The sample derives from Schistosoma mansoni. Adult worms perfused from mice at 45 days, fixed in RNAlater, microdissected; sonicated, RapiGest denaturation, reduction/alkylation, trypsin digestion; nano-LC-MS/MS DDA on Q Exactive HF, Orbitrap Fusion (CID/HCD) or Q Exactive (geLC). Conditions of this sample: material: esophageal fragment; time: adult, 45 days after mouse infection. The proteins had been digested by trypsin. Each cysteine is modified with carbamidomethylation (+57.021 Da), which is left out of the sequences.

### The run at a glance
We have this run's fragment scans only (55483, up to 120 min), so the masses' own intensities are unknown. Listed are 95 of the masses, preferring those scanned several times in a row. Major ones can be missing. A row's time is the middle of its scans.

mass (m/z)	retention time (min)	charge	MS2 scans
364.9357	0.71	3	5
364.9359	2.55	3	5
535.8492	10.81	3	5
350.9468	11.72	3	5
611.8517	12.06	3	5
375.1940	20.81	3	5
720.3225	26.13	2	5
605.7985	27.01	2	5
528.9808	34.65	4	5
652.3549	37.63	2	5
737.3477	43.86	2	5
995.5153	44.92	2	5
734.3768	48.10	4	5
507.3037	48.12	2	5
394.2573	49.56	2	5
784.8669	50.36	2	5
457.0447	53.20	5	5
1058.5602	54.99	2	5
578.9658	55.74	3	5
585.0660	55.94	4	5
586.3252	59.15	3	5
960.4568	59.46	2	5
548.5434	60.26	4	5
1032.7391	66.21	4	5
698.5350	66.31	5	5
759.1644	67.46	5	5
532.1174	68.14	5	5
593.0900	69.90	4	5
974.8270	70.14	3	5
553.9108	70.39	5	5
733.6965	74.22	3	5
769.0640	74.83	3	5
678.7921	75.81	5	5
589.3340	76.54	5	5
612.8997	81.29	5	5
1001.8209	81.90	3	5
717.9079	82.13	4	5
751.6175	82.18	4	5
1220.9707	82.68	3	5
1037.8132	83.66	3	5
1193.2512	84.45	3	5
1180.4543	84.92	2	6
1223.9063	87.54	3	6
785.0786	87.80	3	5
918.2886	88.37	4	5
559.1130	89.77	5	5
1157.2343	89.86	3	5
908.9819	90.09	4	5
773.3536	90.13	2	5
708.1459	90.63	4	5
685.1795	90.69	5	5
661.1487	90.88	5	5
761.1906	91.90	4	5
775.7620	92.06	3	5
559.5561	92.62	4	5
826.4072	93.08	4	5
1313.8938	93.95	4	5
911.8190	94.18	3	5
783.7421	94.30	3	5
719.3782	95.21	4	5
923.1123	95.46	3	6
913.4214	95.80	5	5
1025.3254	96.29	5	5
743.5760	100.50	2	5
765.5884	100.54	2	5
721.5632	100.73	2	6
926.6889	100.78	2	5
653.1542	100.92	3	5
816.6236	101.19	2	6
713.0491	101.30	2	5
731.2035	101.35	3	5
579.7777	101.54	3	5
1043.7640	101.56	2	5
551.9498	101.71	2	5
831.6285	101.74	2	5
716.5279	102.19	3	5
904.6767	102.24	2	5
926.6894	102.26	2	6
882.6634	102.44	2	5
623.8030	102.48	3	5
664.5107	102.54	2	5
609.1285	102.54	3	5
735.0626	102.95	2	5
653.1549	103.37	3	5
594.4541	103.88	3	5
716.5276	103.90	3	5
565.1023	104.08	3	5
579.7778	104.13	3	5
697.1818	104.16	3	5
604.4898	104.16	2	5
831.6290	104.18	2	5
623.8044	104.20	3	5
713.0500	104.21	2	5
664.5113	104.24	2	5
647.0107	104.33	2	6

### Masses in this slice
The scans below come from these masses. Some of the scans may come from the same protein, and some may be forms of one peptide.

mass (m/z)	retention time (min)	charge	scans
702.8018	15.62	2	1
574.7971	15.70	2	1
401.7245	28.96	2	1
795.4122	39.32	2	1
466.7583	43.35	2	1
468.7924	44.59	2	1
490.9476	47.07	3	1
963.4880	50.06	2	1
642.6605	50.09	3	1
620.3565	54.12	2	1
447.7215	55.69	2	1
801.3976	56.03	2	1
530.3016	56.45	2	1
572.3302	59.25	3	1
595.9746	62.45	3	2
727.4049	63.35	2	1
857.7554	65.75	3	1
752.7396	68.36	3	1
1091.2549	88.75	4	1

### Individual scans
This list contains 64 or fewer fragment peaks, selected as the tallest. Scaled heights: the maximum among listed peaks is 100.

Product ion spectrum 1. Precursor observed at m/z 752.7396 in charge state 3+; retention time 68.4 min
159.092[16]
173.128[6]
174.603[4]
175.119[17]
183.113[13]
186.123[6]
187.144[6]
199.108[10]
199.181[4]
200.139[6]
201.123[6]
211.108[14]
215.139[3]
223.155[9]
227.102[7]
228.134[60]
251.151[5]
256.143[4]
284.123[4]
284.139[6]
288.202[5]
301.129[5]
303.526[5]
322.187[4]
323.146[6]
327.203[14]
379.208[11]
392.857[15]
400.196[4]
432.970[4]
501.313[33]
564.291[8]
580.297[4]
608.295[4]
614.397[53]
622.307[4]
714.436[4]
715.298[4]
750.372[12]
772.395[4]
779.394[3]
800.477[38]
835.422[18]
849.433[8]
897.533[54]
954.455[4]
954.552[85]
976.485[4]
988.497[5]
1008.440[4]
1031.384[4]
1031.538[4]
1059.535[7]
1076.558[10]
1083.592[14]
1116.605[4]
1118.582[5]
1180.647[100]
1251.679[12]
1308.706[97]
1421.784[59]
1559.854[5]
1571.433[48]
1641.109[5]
Putative IDs:
1) INVWNAHLGAPEGPWINVIR (0.99)
Fragment ions: 1180.647 is y10 | 1308.706 is y12 | 954.552 is y8 | 228.134 is b2 | 1421.784 is y13 | 897.533 is y7 | 614.397 is y5 | 800.477 is y6 | 501.313 is y4 | 835.422 is b7 | 175.119 is y1 | 159.092 is imm. W | 211.108 is b2-NH3 | 1083.592 is y9 | 327.203 is b3 | 1251.679 is y11 | 379.208 is internal-AHLG | 199.108 is internal-PE-CO | 1076.558 is b10 | 223.155 is internal-HL-CO | 227.102 is internal-PE | 1059.535 is b10-NH3 | 200.139 is a2 | 323.146 is internal-NAH | 284.139 is internal-PW | 288.202 is y2 | 988.497 is b9-NH3 | 301.129 is internal-WN | 251.151 is internal-HL | 400.196 is internal-NVW | 322.187 is internal-AHL | 284.123 is internal-PEG | 976.485 is b18-NH3²⁺ | 256.143 is internal-PW-CO

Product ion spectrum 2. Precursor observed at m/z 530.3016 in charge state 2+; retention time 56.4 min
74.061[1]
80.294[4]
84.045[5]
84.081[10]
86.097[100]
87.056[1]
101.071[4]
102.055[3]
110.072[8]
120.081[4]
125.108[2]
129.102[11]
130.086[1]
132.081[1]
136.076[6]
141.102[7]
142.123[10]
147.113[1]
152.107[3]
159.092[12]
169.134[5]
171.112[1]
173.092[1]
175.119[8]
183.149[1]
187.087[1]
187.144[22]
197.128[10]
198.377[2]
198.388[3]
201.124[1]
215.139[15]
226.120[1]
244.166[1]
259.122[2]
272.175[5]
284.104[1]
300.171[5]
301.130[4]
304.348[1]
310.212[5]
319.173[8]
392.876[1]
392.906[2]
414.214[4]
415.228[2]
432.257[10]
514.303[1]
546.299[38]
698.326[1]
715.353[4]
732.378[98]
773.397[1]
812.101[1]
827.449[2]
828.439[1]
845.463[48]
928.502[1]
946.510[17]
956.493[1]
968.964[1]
Putative IDs:
1) LTIWNLGSR (0.99)
Fragment ions: 86.097 is imm. L/I | 732.378 is y6 | 845.463 is y7 | 546.299 is y5 | 187.144 is a2 | 946.510 is y8 | 215.139 is b2 | 159.092 is imm. W | 197.128 is b2-H2O | 432.257 is y4 | 175.119 is y1 | 319.173 is y3 | 310.212 is b3-H2O | 272.175 is internal-IW-CO | 300.171 is internal-IW | 715.353 is y6-NH3 | 414.214 is internal-IWN | 301.130 is internal-WN | 827.449 is y7-H2O | 415.228 is y4-NH3 | 828.439 is y7-NH3 | 74.061 is imm. T | 514.303 is b4 | 928.502 is y8-H2O | 87.056 is imm. N | 171.112 is internal-LG

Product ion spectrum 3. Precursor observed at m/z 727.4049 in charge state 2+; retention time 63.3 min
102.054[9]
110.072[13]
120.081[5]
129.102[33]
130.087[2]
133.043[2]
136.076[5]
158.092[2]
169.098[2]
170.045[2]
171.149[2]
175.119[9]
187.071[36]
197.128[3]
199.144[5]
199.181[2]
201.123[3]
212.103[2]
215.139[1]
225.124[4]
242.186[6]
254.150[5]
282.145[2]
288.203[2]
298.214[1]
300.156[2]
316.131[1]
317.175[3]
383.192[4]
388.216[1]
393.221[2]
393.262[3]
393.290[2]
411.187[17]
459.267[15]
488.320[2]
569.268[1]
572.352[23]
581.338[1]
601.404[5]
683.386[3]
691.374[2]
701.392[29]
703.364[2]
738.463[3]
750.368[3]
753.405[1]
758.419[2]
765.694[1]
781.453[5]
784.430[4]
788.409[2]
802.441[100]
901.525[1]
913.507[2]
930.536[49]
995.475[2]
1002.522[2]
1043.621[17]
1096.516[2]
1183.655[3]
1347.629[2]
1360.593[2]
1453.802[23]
Putative IDs:
1) [Gln->pyro-Glu]-QLGELKTELGNLR (0.99)
Fragment ions: 802.441 is y7 | 930.536 is y8 | 187.071 is internal-GE | 701.392 is y6 | 1453.802 is p | 572.352 is y5 | 411.187 is b4 | 1043.621 is y9 | 459.267 is y4 | 175.119 is y1 | 102.054 is imm. E | 242.186 is internal-LK | 254.150 is a3 | 225.124 is b2 | 784.430 is y7-H2O | 383.192 is a4 | 683.386 is y6-H2O | 197.128 is a2 | 282.145 is b3 | 288.203 is y2 | 300.156 is internal-LGE | 913.507 is y8-NH3 | 158.092 is y1-NH3

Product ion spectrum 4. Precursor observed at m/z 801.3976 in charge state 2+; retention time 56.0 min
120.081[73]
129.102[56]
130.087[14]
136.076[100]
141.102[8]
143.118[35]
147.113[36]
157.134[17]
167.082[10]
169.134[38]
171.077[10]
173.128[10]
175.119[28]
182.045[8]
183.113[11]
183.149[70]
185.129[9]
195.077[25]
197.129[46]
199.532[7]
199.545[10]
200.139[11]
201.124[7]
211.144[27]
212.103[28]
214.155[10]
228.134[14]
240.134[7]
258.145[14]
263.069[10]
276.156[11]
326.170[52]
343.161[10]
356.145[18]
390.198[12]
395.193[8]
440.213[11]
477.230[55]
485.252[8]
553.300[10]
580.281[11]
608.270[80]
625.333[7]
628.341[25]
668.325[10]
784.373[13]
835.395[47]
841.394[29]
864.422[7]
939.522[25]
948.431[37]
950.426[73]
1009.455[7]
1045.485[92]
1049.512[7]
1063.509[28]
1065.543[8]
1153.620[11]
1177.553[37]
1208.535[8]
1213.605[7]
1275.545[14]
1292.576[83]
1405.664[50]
Putative IDs:
1) VPLDNLDNIMSNEK (0.99)
Fragment ions: 1292.576 is y11 | 608.270 is y5 | 950.426 is y8 | 183.149 is internal-PL-CO | 129.102 is y1-H2O | 477.230 is y4 | 326.170 is internal-PLD | 1405.664 is y12 | 835.395 is y7 | 197.129 is b2 | 169.134 is a2 | 1177.553 is y10 | 147.113 is y1 | 1063.509 is y9 | 211.144 is internal-PL | 1275.545 is y11-NH3 | 130.087 is y1-NH3 | 228.134 is internal-NL | 258.145 is y2-H2O | 390.198 is y3 | 440.213 is internal-PLDN | 200.139 is internal-NL-CO | 276.156 is y2 | 343.161 is internal-LDN | 668.325 is internal-PLDNLD | 553.300 is internal-PLDNL

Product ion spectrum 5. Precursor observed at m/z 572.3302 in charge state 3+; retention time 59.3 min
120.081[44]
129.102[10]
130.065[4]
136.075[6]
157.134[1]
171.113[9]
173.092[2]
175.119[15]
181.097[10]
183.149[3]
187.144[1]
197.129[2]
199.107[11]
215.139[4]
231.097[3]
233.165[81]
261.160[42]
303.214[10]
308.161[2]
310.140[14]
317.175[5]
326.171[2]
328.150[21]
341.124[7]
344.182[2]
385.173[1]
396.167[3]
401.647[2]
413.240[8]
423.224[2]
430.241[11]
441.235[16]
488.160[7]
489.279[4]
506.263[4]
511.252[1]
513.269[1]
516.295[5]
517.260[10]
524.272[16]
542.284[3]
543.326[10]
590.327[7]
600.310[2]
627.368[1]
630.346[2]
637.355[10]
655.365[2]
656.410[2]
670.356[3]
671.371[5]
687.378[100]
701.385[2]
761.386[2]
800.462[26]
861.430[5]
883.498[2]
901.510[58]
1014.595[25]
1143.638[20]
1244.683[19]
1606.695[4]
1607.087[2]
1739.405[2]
Putative IDs:
1) FIIPTEITLPTGEKR (0.99)
Fragment ions: 687.378 is y6 | 233.165 is a2 | 901.510 is y8 | 120.081 is imm. F | 261.160 is b2 | 800.462 is y7 | 1014.595 is y9 | 328.150 is internal-PTE | 1143.638 is y10 | 1244.683 is y11 | 441.235 is internal-IPTE | 175.119 is y1 | 310.140 is internal-PTE-H2O | 199.107 is internal-PT | 181.097 is internal-PT-H2O | 303.214 is y2 | 171.113 is internal-PT-CO | 413.240 is internal-TLPT | 590.327 is y5 | 671.371 is y12²⁺ | 489.279 is y4 | 215.139 is internal-IT | 542.284 is internal-PTEIT | 231.097 is internal-TE | 670.356 is y6-NH3 | 655.365 is internal-PTEITL | 197.129 is internal-IT-H2O | 883.498 is y8-H2O | 701.385 is b6 | 344.182 is internal-TEI | 326.171 is internal-TEI-H2O | 187.144 is internal-IT-CO | 513.269 is internal-PTGEK | 385.173 is internal-PTGE

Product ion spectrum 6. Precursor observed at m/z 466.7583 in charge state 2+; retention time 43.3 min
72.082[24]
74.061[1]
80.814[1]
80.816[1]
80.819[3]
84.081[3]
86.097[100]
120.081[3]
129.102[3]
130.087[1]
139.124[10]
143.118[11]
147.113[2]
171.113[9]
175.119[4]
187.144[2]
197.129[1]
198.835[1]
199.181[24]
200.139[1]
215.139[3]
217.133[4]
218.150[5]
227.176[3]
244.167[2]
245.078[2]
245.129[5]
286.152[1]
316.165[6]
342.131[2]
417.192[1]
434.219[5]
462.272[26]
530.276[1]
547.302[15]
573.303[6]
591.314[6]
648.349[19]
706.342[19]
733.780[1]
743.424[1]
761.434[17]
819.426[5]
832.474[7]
Putative IDs:
1) LLDEPFAK (0.99)
Fragment ions: 86.097 is imm. L/I | 462.272 is y4 | 199.181 is a2 | 706.342 is y6 | 316.165 is internal-PFA | 573.303 is y5-H2O | 591.314 is y5 | 819.426 is y7 | 218.150 is y2 | 245.129 is internal-PF | 217.133 is internal-PF-CO | 129.102 is y1-H2O | 84.081 is imm. K-NH3 | 227.176 is b2 | 120.081 is imm. F | 342.131 is internal-DEP | 147.113 is y1 | 245.078 is internal-DE | 130.087 is y1-NH3 | 200.139 is y2-H2O
Probable co-eluting peptide: VALTLMQR, 2+, precursor 466.27. Ions: 171.113 is b2 | 175.119 is y1 | 434.219 is y3 | 547.302 is y4 | 648.349 is y5 | 761.434 is y6 | 832.474 is y7

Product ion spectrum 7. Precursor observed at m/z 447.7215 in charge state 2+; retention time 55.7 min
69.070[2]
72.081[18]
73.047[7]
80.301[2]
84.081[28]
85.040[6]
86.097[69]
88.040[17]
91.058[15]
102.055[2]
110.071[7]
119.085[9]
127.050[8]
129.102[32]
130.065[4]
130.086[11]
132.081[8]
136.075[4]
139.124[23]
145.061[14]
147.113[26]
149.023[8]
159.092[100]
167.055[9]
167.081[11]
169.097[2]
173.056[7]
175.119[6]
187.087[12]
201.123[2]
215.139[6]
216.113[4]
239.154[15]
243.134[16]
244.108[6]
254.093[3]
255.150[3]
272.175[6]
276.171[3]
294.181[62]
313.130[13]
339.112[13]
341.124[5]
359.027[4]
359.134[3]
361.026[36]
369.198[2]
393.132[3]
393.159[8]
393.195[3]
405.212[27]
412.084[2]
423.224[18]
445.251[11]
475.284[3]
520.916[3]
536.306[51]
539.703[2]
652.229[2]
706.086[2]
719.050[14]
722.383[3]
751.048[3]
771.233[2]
Putative IDs:
1) DGWIEFK (0.99)
Fragment ions: 159.092 is imm. W | 86.097 is imm. L/I | 294.181 is y2 | 536.306 is y4 | 129.102 is y1-H2O | 84.081 is imm. K-NH3 | 405.212 is y3-H2O | 147.113 is y1 | 423.224 is y3 | 88.040 is a1 | 243.134 is internal-IE | 145.061 is a2 | 130.086 is y1-NH3 | 173.056 is b2 | 215.139 is internal-IE-CO | 244.108 is internal-GW | 341.124 is b3-H2O | 216.113 is internal-GW-CO | 359.134 is b3 | 276.171 is y2-H2O | 722.383 is y5 | 102.055 is imm. E

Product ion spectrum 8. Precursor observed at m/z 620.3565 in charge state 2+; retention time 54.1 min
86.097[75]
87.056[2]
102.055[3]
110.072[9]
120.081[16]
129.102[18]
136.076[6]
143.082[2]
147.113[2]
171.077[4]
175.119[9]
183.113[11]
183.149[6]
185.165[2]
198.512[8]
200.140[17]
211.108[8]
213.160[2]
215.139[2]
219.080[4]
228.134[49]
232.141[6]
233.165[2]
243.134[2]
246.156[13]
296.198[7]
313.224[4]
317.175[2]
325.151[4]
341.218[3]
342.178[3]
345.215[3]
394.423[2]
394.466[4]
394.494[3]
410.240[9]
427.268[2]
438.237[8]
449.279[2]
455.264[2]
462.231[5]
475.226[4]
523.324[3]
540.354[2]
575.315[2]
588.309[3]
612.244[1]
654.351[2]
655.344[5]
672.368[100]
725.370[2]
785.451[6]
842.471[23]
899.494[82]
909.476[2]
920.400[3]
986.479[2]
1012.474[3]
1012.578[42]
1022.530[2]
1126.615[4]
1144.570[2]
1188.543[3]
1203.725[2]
Putative IDs:
1) LNLGGLPISEAR (0.99)
Fragment ions: 672.368 is y6 | 899.494 is y9 | 86.097 is imm. L/I | 228.134 is b2 | 1012.578 is y10 | 842.471 is y8 | 200.140 is a2 | 246.156 is y2 | 175.119 is y1 | 438.237 is b5-NH3 | 211.108 is b2-NH3 | 785.451 is y7 | 655.344 is y6-NH3 | 462.231 is y4 | 313.224 is a3 | 1126.615 is y11 | 102.055 is imm. E | 342.178 is internal-NLGG | 341.218 is b3 | 575.315 is y5 | 654.351 is y6-H2O | 87.056 is imm. N | 455.264 is b5 | 427.268 is a5

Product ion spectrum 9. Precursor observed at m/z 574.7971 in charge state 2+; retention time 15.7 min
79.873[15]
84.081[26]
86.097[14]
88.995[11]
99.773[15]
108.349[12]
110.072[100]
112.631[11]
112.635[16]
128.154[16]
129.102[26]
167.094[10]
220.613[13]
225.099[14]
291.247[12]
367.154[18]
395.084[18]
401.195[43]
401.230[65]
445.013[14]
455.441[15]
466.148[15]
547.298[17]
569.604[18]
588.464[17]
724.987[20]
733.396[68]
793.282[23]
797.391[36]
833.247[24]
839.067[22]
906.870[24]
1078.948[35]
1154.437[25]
Putative IDs:
1) LTHSYM[Oxidation]KPR (0.35)
Fragment ions: 110.072 is imm. H | 733.396 is y6-CH4SO | 797.391 is y6 | 84.081 is imm. K-NH3 | 547.298 is y4 | 86.097 is imm. L/I

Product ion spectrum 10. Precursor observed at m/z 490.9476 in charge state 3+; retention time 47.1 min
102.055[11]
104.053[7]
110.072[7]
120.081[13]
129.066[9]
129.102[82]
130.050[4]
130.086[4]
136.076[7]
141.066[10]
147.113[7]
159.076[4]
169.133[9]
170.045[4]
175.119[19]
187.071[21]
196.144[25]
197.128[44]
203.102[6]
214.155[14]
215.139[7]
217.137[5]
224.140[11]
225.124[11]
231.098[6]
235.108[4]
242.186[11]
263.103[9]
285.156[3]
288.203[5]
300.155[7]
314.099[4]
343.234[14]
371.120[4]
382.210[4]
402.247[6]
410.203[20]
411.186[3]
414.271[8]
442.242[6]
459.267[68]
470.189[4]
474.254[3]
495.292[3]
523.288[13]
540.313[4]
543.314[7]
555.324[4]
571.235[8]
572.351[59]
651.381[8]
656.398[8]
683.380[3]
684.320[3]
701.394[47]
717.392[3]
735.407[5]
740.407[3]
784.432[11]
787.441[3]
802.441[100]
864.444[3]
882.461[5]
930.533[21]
Compared with scan 3, this peptide measures about 17.03 Da heavier. Shared peaks include scan 3's y1, y2, y4, y5, y6, y7 and y8.
Putative IDs:
1) QLGELKTELGNLR (0.99)
Fragment ions: 802.441 is y7 | 459.267 is y4 | 572.351 is y5 | 701.394 is y6 | 187.071 is internal-GE | 930.533 is y8 | 410.203 is b4-H2O | 175.119 is y1 | 343.234 is internal-LKT | 214.155 is a2 | 523.288 is b5-H2O | 242.186 is internal-LK | 102.055 is imm. E | 784.432 is y7-H2O | 224.140 is b2-H2O | 225.124 is b2-NH3 | 651.381 is b6-H2O | 300.155 is internal-LGE | 402.247 is y3 | 442.242 is y4-NH3 | 231.098 is internal-TE | 203.102 is internal-TE-CO | 882.461 is b8-NH3 | 288.203 is y2 | 159.076 is internal-GE-CO | 555.324 is y5-NH3 | 411.186 is b4-NH3 | 683.380 is y6-H2O | 285.156 is internal-LGN

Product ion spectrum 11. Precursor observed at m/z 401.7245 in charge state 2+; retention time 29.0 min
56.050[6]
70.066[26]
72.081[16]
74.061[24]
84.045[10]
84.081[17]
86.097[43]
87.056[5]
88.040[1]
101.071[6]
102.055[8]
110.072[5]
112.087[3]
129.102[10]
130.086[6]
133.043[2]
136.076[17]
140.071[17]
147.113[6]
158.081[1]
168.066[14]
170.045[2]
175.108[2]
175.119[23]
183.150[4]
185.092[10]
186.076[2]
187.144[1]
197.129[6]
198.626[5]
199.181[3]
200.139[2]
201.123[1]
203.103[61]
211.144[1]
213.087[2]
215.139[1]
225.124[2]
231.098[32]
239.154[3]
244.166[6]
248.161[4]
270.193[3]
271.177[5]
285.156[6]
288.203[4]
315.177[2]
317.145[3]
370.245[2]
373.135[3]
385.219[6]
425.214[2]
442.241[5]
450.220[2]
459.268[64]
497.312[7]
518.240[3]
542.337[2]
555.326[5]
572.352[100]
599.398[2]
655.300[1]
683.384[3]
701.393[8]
Against scan 10, the neutral mass is about 668.39 Da lighter. The peaks in common include scan 10's y1, y2, y4, y5 and y6.
Putative IDs:
1) TELGNLR (0.99)
Fragment ions: 572.352 is y5 | 459.268 is y4 | 203.103 is a2 | 86.097 is imm. L/I | 231.098 is b2 | 74.061 is a1 | 175.119 is y1 | 84.045 is imm. E-H2O | 701.393 is y6 | 102.055 is imm. E | 285.156 is internal-LGN | 385.219 is y3-NH3 | 271.177 is y2-NH3 | 555.326 is y5-NH3 | 442.241 is y4-NH3 | 87.056 is imm. N | 288.203 is y2 | 270.193 is y2-H2O | 683.384 is y6-H2O | 112.087 is imm. R-NH3 | 213.087 is b2-H2O

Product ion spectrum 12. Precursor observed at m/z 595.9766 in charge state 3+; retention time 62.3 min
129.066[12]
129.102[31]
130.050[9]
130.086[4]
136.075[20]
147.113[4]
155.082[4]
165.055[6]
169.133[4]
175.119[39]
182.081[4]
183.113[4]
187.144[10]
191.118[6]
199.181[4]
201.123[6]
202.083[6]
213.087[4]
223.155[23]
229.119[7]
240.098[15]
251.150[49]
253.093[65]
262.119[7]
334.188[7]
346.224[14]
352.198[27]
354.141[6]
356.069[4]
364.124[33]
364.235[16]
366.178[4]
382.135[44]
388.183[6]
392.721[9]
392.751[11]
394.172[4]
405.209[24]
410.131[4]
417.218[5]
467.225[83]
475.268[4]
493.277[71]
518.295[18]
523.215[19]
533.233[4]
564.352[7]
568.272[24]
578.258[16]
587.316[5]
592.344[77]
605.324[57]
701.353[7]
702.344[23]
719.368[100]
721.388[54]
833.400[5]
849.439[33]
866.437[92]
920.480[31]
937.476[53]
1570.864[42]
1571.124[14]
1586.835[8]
Putative IDs:
1) HLLEVEQAFNSLTER (0.99)
Fragment ions: 719.368 is y6 | 866.437 is y7 | 592.344 is b5 | 493.277 is b4 | 605.324 is y5 | 721.388 is b6 | 937.476 is y8 | 251.150 is b2 | 175.119 is y1 | 849.439 is b7 | 920.480 is b8 | 405.209 is y3 | 223.155 is a2 | 702.344 is y6-NH3 | 518.295 is y4 | 364.235 is b3 | 346.224 is b3-H2O | 262.119 is internal-FN | 564.352 is a5 | 701.353 is y6-H2O | 229.119 is internal-EV | 202.083 is internal-NS | 201.123 is internal-SL | 388.183 is y3-NH3 | 587.316 is y5-H2O | 183.113 is internal-SL-H2O | 475.268 is b4-H2O

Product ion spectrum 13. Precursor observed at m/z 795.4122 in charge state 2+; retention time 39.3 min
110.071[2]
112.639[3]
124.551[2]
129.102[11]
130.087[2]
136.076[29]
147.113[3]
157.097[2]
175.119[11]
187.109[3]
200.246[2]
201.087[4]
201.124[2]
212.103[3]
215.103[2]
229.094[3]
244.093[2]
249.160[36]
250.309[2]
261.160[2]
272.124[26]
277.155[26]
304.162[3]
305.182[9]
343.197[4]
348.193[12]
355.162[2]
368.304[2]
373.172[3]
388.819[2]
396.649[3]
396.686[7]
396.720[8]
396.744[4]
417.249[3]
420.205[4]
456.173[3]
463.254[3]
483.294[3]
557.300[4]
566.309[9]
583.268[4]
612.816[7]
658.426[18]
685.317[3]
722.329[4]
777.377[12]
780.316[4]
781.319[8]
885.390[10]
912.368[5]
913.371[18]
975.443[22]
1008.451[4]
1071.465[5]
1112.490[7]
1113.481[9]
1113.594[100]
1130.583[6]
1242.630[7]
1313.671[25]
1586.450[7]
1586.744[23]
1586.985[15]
Putative IDs:
1) YIAEPNEDKLLER (0.99)
Fragment ions: 1113.594 is y9 | 249.160 is a2 | 136.076 is imm. Y | 277.155 is b2 | 1313.671 is y11 | 658.426 is y5 | 348.193 is b3 | 175.119 is y1 | 612.816 is y10-H2O²⁺ | 1242.630 is y10 | 557.300 is y9²⁺ | 201.087 is internal-AE | 212.103 is internal-PN | 417.249 is y3 | 456.173 is internal-PNED | 304.162 is y2 | 373.172 is internal-EDK | 355.162 is internal-EDK-H2O | 244.093 is internal-NE

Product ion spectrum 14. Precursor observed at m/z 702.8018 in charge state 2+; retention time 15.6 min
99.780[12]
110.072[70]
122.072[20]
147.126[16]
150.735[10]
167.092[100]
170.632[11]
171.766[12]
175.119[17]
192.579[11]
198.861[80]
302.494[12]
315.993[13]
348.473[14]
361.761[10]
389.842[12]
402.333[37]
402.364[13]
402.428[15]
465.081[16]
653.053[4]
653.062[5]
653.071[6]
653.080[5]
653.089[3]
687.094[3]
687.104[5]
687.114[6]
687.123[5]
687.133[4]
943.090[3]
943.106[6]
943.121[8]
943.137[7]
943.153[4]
Putative IDs: unknown

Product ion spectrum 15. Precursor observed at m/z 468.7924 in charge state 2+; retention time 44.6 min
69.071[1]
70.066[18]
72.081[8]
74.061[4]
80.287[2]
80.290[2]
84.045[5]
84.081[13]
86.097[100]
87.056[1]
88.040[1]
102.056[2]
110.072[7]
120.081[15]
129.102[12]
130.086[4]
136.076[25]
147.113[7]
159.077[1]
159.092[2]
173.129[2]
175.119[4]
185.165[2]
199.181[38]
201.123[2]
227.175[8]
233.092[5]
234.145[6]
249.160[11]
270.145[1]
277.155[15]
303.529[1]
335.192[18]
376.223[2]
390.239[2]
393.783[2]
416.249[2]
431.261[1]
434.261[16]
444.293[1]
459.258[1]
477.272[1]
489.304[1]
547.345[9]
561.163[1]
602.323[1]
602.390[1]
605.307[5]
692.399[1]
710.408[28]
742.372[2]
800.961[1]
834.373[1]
Putative IDs:
1) LLYIVTSK (0.99)
Fragment ions: 86.097 is imm. L/I | 199.181 is a2 | 710.408 is y6 | 136.076 is imm. Y | 335.192 is y3 | 434.261 is y4 | 277.155 is internal-LY | 84.081 is imm. K-NH3 | 129.102 is y1-H2O | 249.160 is internal-LY-CO | 547.345 is y5 | 227.175 is b2 | 72.081 is imm. V | 147.113 is y1 | 234.145 is y2 | 130.086 is y1-NH3 | 74.061 is imm. T | 201.123 is internal-VT | 416.249 is y4-H2O | 390.239 is b3 | 376.223 is internal-YIV | 173.129 is internal-VT-CO | 692.399 is y6-H2O | 489.304 is internal-LYIV | 602.390 is b5 | 477.272 is internal-YIVT

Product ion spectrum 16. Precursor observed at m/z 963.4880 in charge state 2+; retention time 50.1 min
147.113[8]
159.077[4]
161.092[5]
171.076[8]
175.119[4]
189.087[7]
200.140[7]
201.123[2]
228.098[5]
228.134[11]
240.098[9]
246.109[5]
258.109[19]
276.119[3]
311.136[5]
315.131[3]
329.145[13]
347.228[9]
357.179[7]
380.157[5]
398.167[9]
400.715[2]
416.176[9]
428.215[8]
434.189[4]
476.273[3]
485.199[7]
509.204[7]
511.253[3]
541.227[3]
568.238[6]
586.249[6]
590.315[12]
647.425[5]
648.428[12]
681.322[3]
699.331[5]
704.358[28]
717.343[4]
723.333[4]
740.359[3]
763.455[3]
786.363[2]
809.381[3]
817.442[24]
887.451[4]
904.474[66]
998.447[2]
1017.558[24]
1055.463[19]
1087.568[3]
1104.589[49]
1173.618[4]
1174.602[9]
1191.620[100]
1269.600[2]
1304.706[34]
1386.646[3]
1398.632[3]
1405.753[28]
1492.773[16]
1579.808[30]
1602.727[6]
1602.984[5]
Putative IDs:
1) TSSASSTLSSLSLNNESLK (0.99)
Fragment ions: 1191.620 is y11 | 904.474 is y8 | 1104.589 is y10 | 1304.706 is y12 | 1579.808 is y15 | 1405.753 is y13 | 704.358 is y6 | 1017.558 is y9 | 817.442 is y7 | 258.109 is b3-H2O | 1492.773 is y14 | 329.145 is b4-H2O | 590.315 is y5 | 416.176 is b5-H2O | 1174.602 is y11-NH3 | 347.228 is y3 | 147.113 is y1 | 171.076 is b2-H2O | 189.087 is b2 | 246.109 is internal-SSA | 228.098 is internal-SSA-H2O | 161.092 is a2 | 1173.618 is y11-H2O | 434.189 is b5 | 159.077 is internal-SA | 717.343 is b8-H2O | 887.451 is y8-NH3 | 476.273 is y4 | 276.119 is b3 | 1087.568 is y10-NH3 | 201.123 is internal-LS
Probable co-eluting peptide: NLEAVETLGSTSTICSDK, 2+, precursor 962.96. Ions: 228.134 is b2 | 357.179 is b3 | 428.215 is b4 | 509.204 is y4 | 723.333 is y6 | 998.447 is y9 | 1055.463 is y10 | 1269.600 is y12

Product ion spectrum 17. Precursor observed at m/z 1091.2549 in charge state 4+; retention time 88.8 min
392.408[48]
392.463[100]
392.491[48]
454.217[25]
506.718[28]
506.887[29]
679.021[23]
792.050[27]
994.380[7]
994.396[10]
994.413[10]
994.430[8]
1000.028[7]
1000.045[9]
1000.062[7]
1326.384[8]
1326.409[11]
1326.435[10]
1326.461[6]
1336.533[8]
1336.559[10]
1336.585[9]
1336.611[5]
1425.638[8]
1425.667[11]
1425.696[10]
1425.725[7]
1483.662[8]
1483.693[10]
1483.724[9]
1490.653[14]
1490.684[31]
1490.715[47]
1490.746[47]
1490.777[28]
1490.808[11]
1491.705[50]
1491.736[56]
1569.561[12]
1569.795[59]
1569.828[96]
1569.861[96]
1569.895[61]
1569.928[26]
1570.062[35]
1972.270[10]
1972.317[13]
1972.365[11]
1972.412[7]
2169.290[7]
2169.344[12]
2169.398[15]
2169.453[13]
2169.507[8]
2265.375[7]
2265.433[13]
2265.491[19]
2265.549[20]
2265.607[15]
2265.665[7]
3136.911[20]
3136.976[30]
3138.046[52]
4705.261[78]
Putative IDs: no reliable match

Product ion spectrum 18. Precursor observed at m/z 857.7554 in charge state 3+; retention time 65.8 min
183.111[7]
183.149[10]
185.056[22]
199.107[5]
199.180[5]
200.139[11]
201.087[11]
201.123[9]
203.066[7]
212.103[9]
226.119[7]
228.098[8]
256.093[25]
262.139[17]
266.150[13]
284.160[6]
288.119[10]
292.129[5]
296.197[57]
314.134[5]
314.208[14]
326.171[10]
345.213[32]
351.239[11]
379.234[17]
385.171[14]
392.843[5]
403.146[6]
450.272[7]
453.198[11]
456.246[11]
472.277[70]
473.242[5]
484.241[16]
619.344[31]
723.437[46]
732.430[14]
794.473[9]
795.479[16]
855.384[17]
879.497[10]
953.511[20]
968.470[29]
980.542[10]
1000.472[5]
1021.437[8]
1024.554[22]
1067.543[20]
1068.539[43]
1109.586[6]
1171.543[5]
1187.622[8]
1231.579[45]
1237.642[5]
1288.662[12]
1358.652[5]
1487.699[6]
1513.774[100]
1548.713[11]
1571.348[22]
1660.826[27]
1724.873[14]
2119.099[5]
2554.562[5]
Putative IDs:
1) DSAESSAAKPNLYQETFIFPLDK (0.99)
Fragment ions: 1513.774 is y12 | 472.277 is y4 | 619.344 is y5 | 256.093 is b3-H2O | 185.056 is b2-H2O | 953.511 is y16-H2O²⁺ | 262.139 is y2 | 1724.873 is y14 | 732.430 is y6 | 879.497 is y7 | 980.542 is y8 | 326.171 is internal-PLD | 288.119 is internal-SAE | 203.066 is b2 | 1109.586 is y9 | 403.146 is b4 | 1237.642 is y10 | 1171.543 is b12 | 473.242 is internal-FPLD
Probable co-eluting peptide: RPEEDLDIVYSTELIAPPAIPTK, 3+, precursor 856.46. Ions: 345.213 is y3 | 723.437 is y7 | 794.473 is y8 | 855.384 is b7 | 968.470 is b8

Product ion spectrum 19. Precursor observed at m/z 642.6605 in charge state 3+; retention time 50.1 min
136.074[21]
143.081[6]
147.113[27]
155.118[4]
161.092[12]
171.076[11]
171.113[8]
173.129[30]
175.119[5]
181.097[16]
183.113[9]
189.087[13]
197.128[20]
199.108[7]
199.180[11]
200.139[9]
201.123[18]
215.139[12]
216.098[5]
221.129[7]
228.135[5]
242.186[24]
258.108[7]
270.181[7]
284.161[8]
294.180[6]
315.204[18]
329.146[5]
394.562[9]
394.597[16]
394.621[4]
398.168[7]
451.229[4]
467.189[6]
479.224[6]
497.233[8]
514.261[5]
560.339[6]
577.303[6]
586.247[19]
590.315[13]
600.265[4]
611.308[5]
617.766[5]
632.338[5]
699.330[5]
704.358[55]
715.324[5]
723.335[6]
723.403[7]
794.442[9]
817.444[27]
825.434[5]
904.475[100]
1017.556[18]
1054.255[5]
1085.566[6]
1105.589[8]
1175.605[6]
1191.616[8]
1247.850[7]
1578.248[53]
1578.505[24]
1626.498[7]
Same neutral mass as scan 16, at another charge and at about the same time. Shared peaks include that scan's b2, y1, y5, y6, y7, y8, y9 and y11.
Putative IDs:
1) TSSASSTLSSLSLNNESLK (0.90)
Fragment ions: 904.475 is y8 | 704.358 is y6 | 817.444 is y7 | 147.113 is y1 | 242.186 is y2-H2O | 1017.556 is y9 | 590.315 is y5 | 189.087 is b2 | 161.092 is a2 | 171.076 is b2-H2O | 1191.616 is y11 | 258.108 is b3-H2O | 329.146 is b4-H2O

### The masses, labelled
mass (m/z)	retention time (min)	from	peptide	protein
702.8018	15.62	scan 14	not assigned	-
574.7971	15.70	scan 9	LTHSYM[Oxidation]KPR (only a guess)	TROVE domain-containing protein (A0A5K4ETH8), if the peptide is right
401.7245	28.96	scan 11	TELGNLR	Large ribosomal subunit protein uL29 (G4V5M1)
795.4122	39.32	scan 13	YIAEPNEDKLLER	TROVE domain-containing protein (A0A5K4ETH8)
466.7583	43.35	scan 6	LLDEPFAK	TROVE domain-containing protein (A0A5K4ETH8)
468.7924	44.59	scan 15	LLYIVTSK	TROVE domain-containing protein (A0A5K4ETH8)
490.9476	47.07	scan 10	QLGELKTELGNLR	Large ribosomal subunit protein uL29 (G4V5M1)
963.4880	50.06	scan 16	TSSASSTLSSLSLNNESLK	TROVE domain-containing protein (A0A5K4ETH8)
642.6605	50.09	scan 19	TSSASSTLSSLSLNNESLK	TROVE domain-containing protein (A0A5K4ETH8)
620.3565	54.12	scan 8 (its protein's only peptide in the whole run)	LNLGGLPISEAR	Ig-like domain-containing protein (A0A3Q0KEC7) (rests on one peptide)
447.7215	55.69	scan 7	DGWIEFK	TROVE domain-containing protein (A0A5K4ETH8)
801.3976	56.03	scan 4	VPLDNLDNIMSNEK	TROVE domain-containing protein (A0A5K4ETH8)
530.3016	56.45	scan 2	LTIWNLGSR	TROVE domain-containing protein (A0A5K4ETH8)
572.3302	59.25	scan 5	FIIPTEITLPTGEKR	Actin-related protein 10, arp10 (G4V8Q5)
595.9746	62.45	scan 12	HLLEVEQAFNSLTER	TROVE domain-containing protein (A0A5K4ETH8)
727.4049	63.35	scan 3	[Gln->pyro-Glu]-QLGELKTELGNLR	Large ribosomal subunit protein uL29 (G4V5M1)
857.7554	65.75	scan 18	DSAESSAAKPNLYQETFIFPLDK	Actin-related protein 10, arp10 (G4V8Q5)
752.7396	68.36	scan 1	INVWNAHLGAPEGPWINVIR	TROVE domain-containing protein (A0A5K4ETH8)
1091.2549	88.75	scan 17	not assigned	-

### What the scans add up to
- Scans 1, 2, 4, 6, 7, 12, 13, 15, 16 and 19: 9 peptides of TROVE domain-containing protein (A0A5K4ETH8). These scans cover residues 32-58, 714-720, 729-741, 1064-1078, 1573-1586, 1657-1665, 2223-2242 and 3111-3118 of its 3234 residues. Scan 9 may belong here too.
- Scans 3, 10 and 11: 2 peptides of Large ribosomal subunit protein uL29 (G4V5M1). These scans cover residues 20-32 of its 125 residues.
- Scans 5 and 18: 2 peptides of Actin-related protein 10, arp10 (G4V8Q5). These scans cover residues 36-50 and 229-251 of its 408 residues.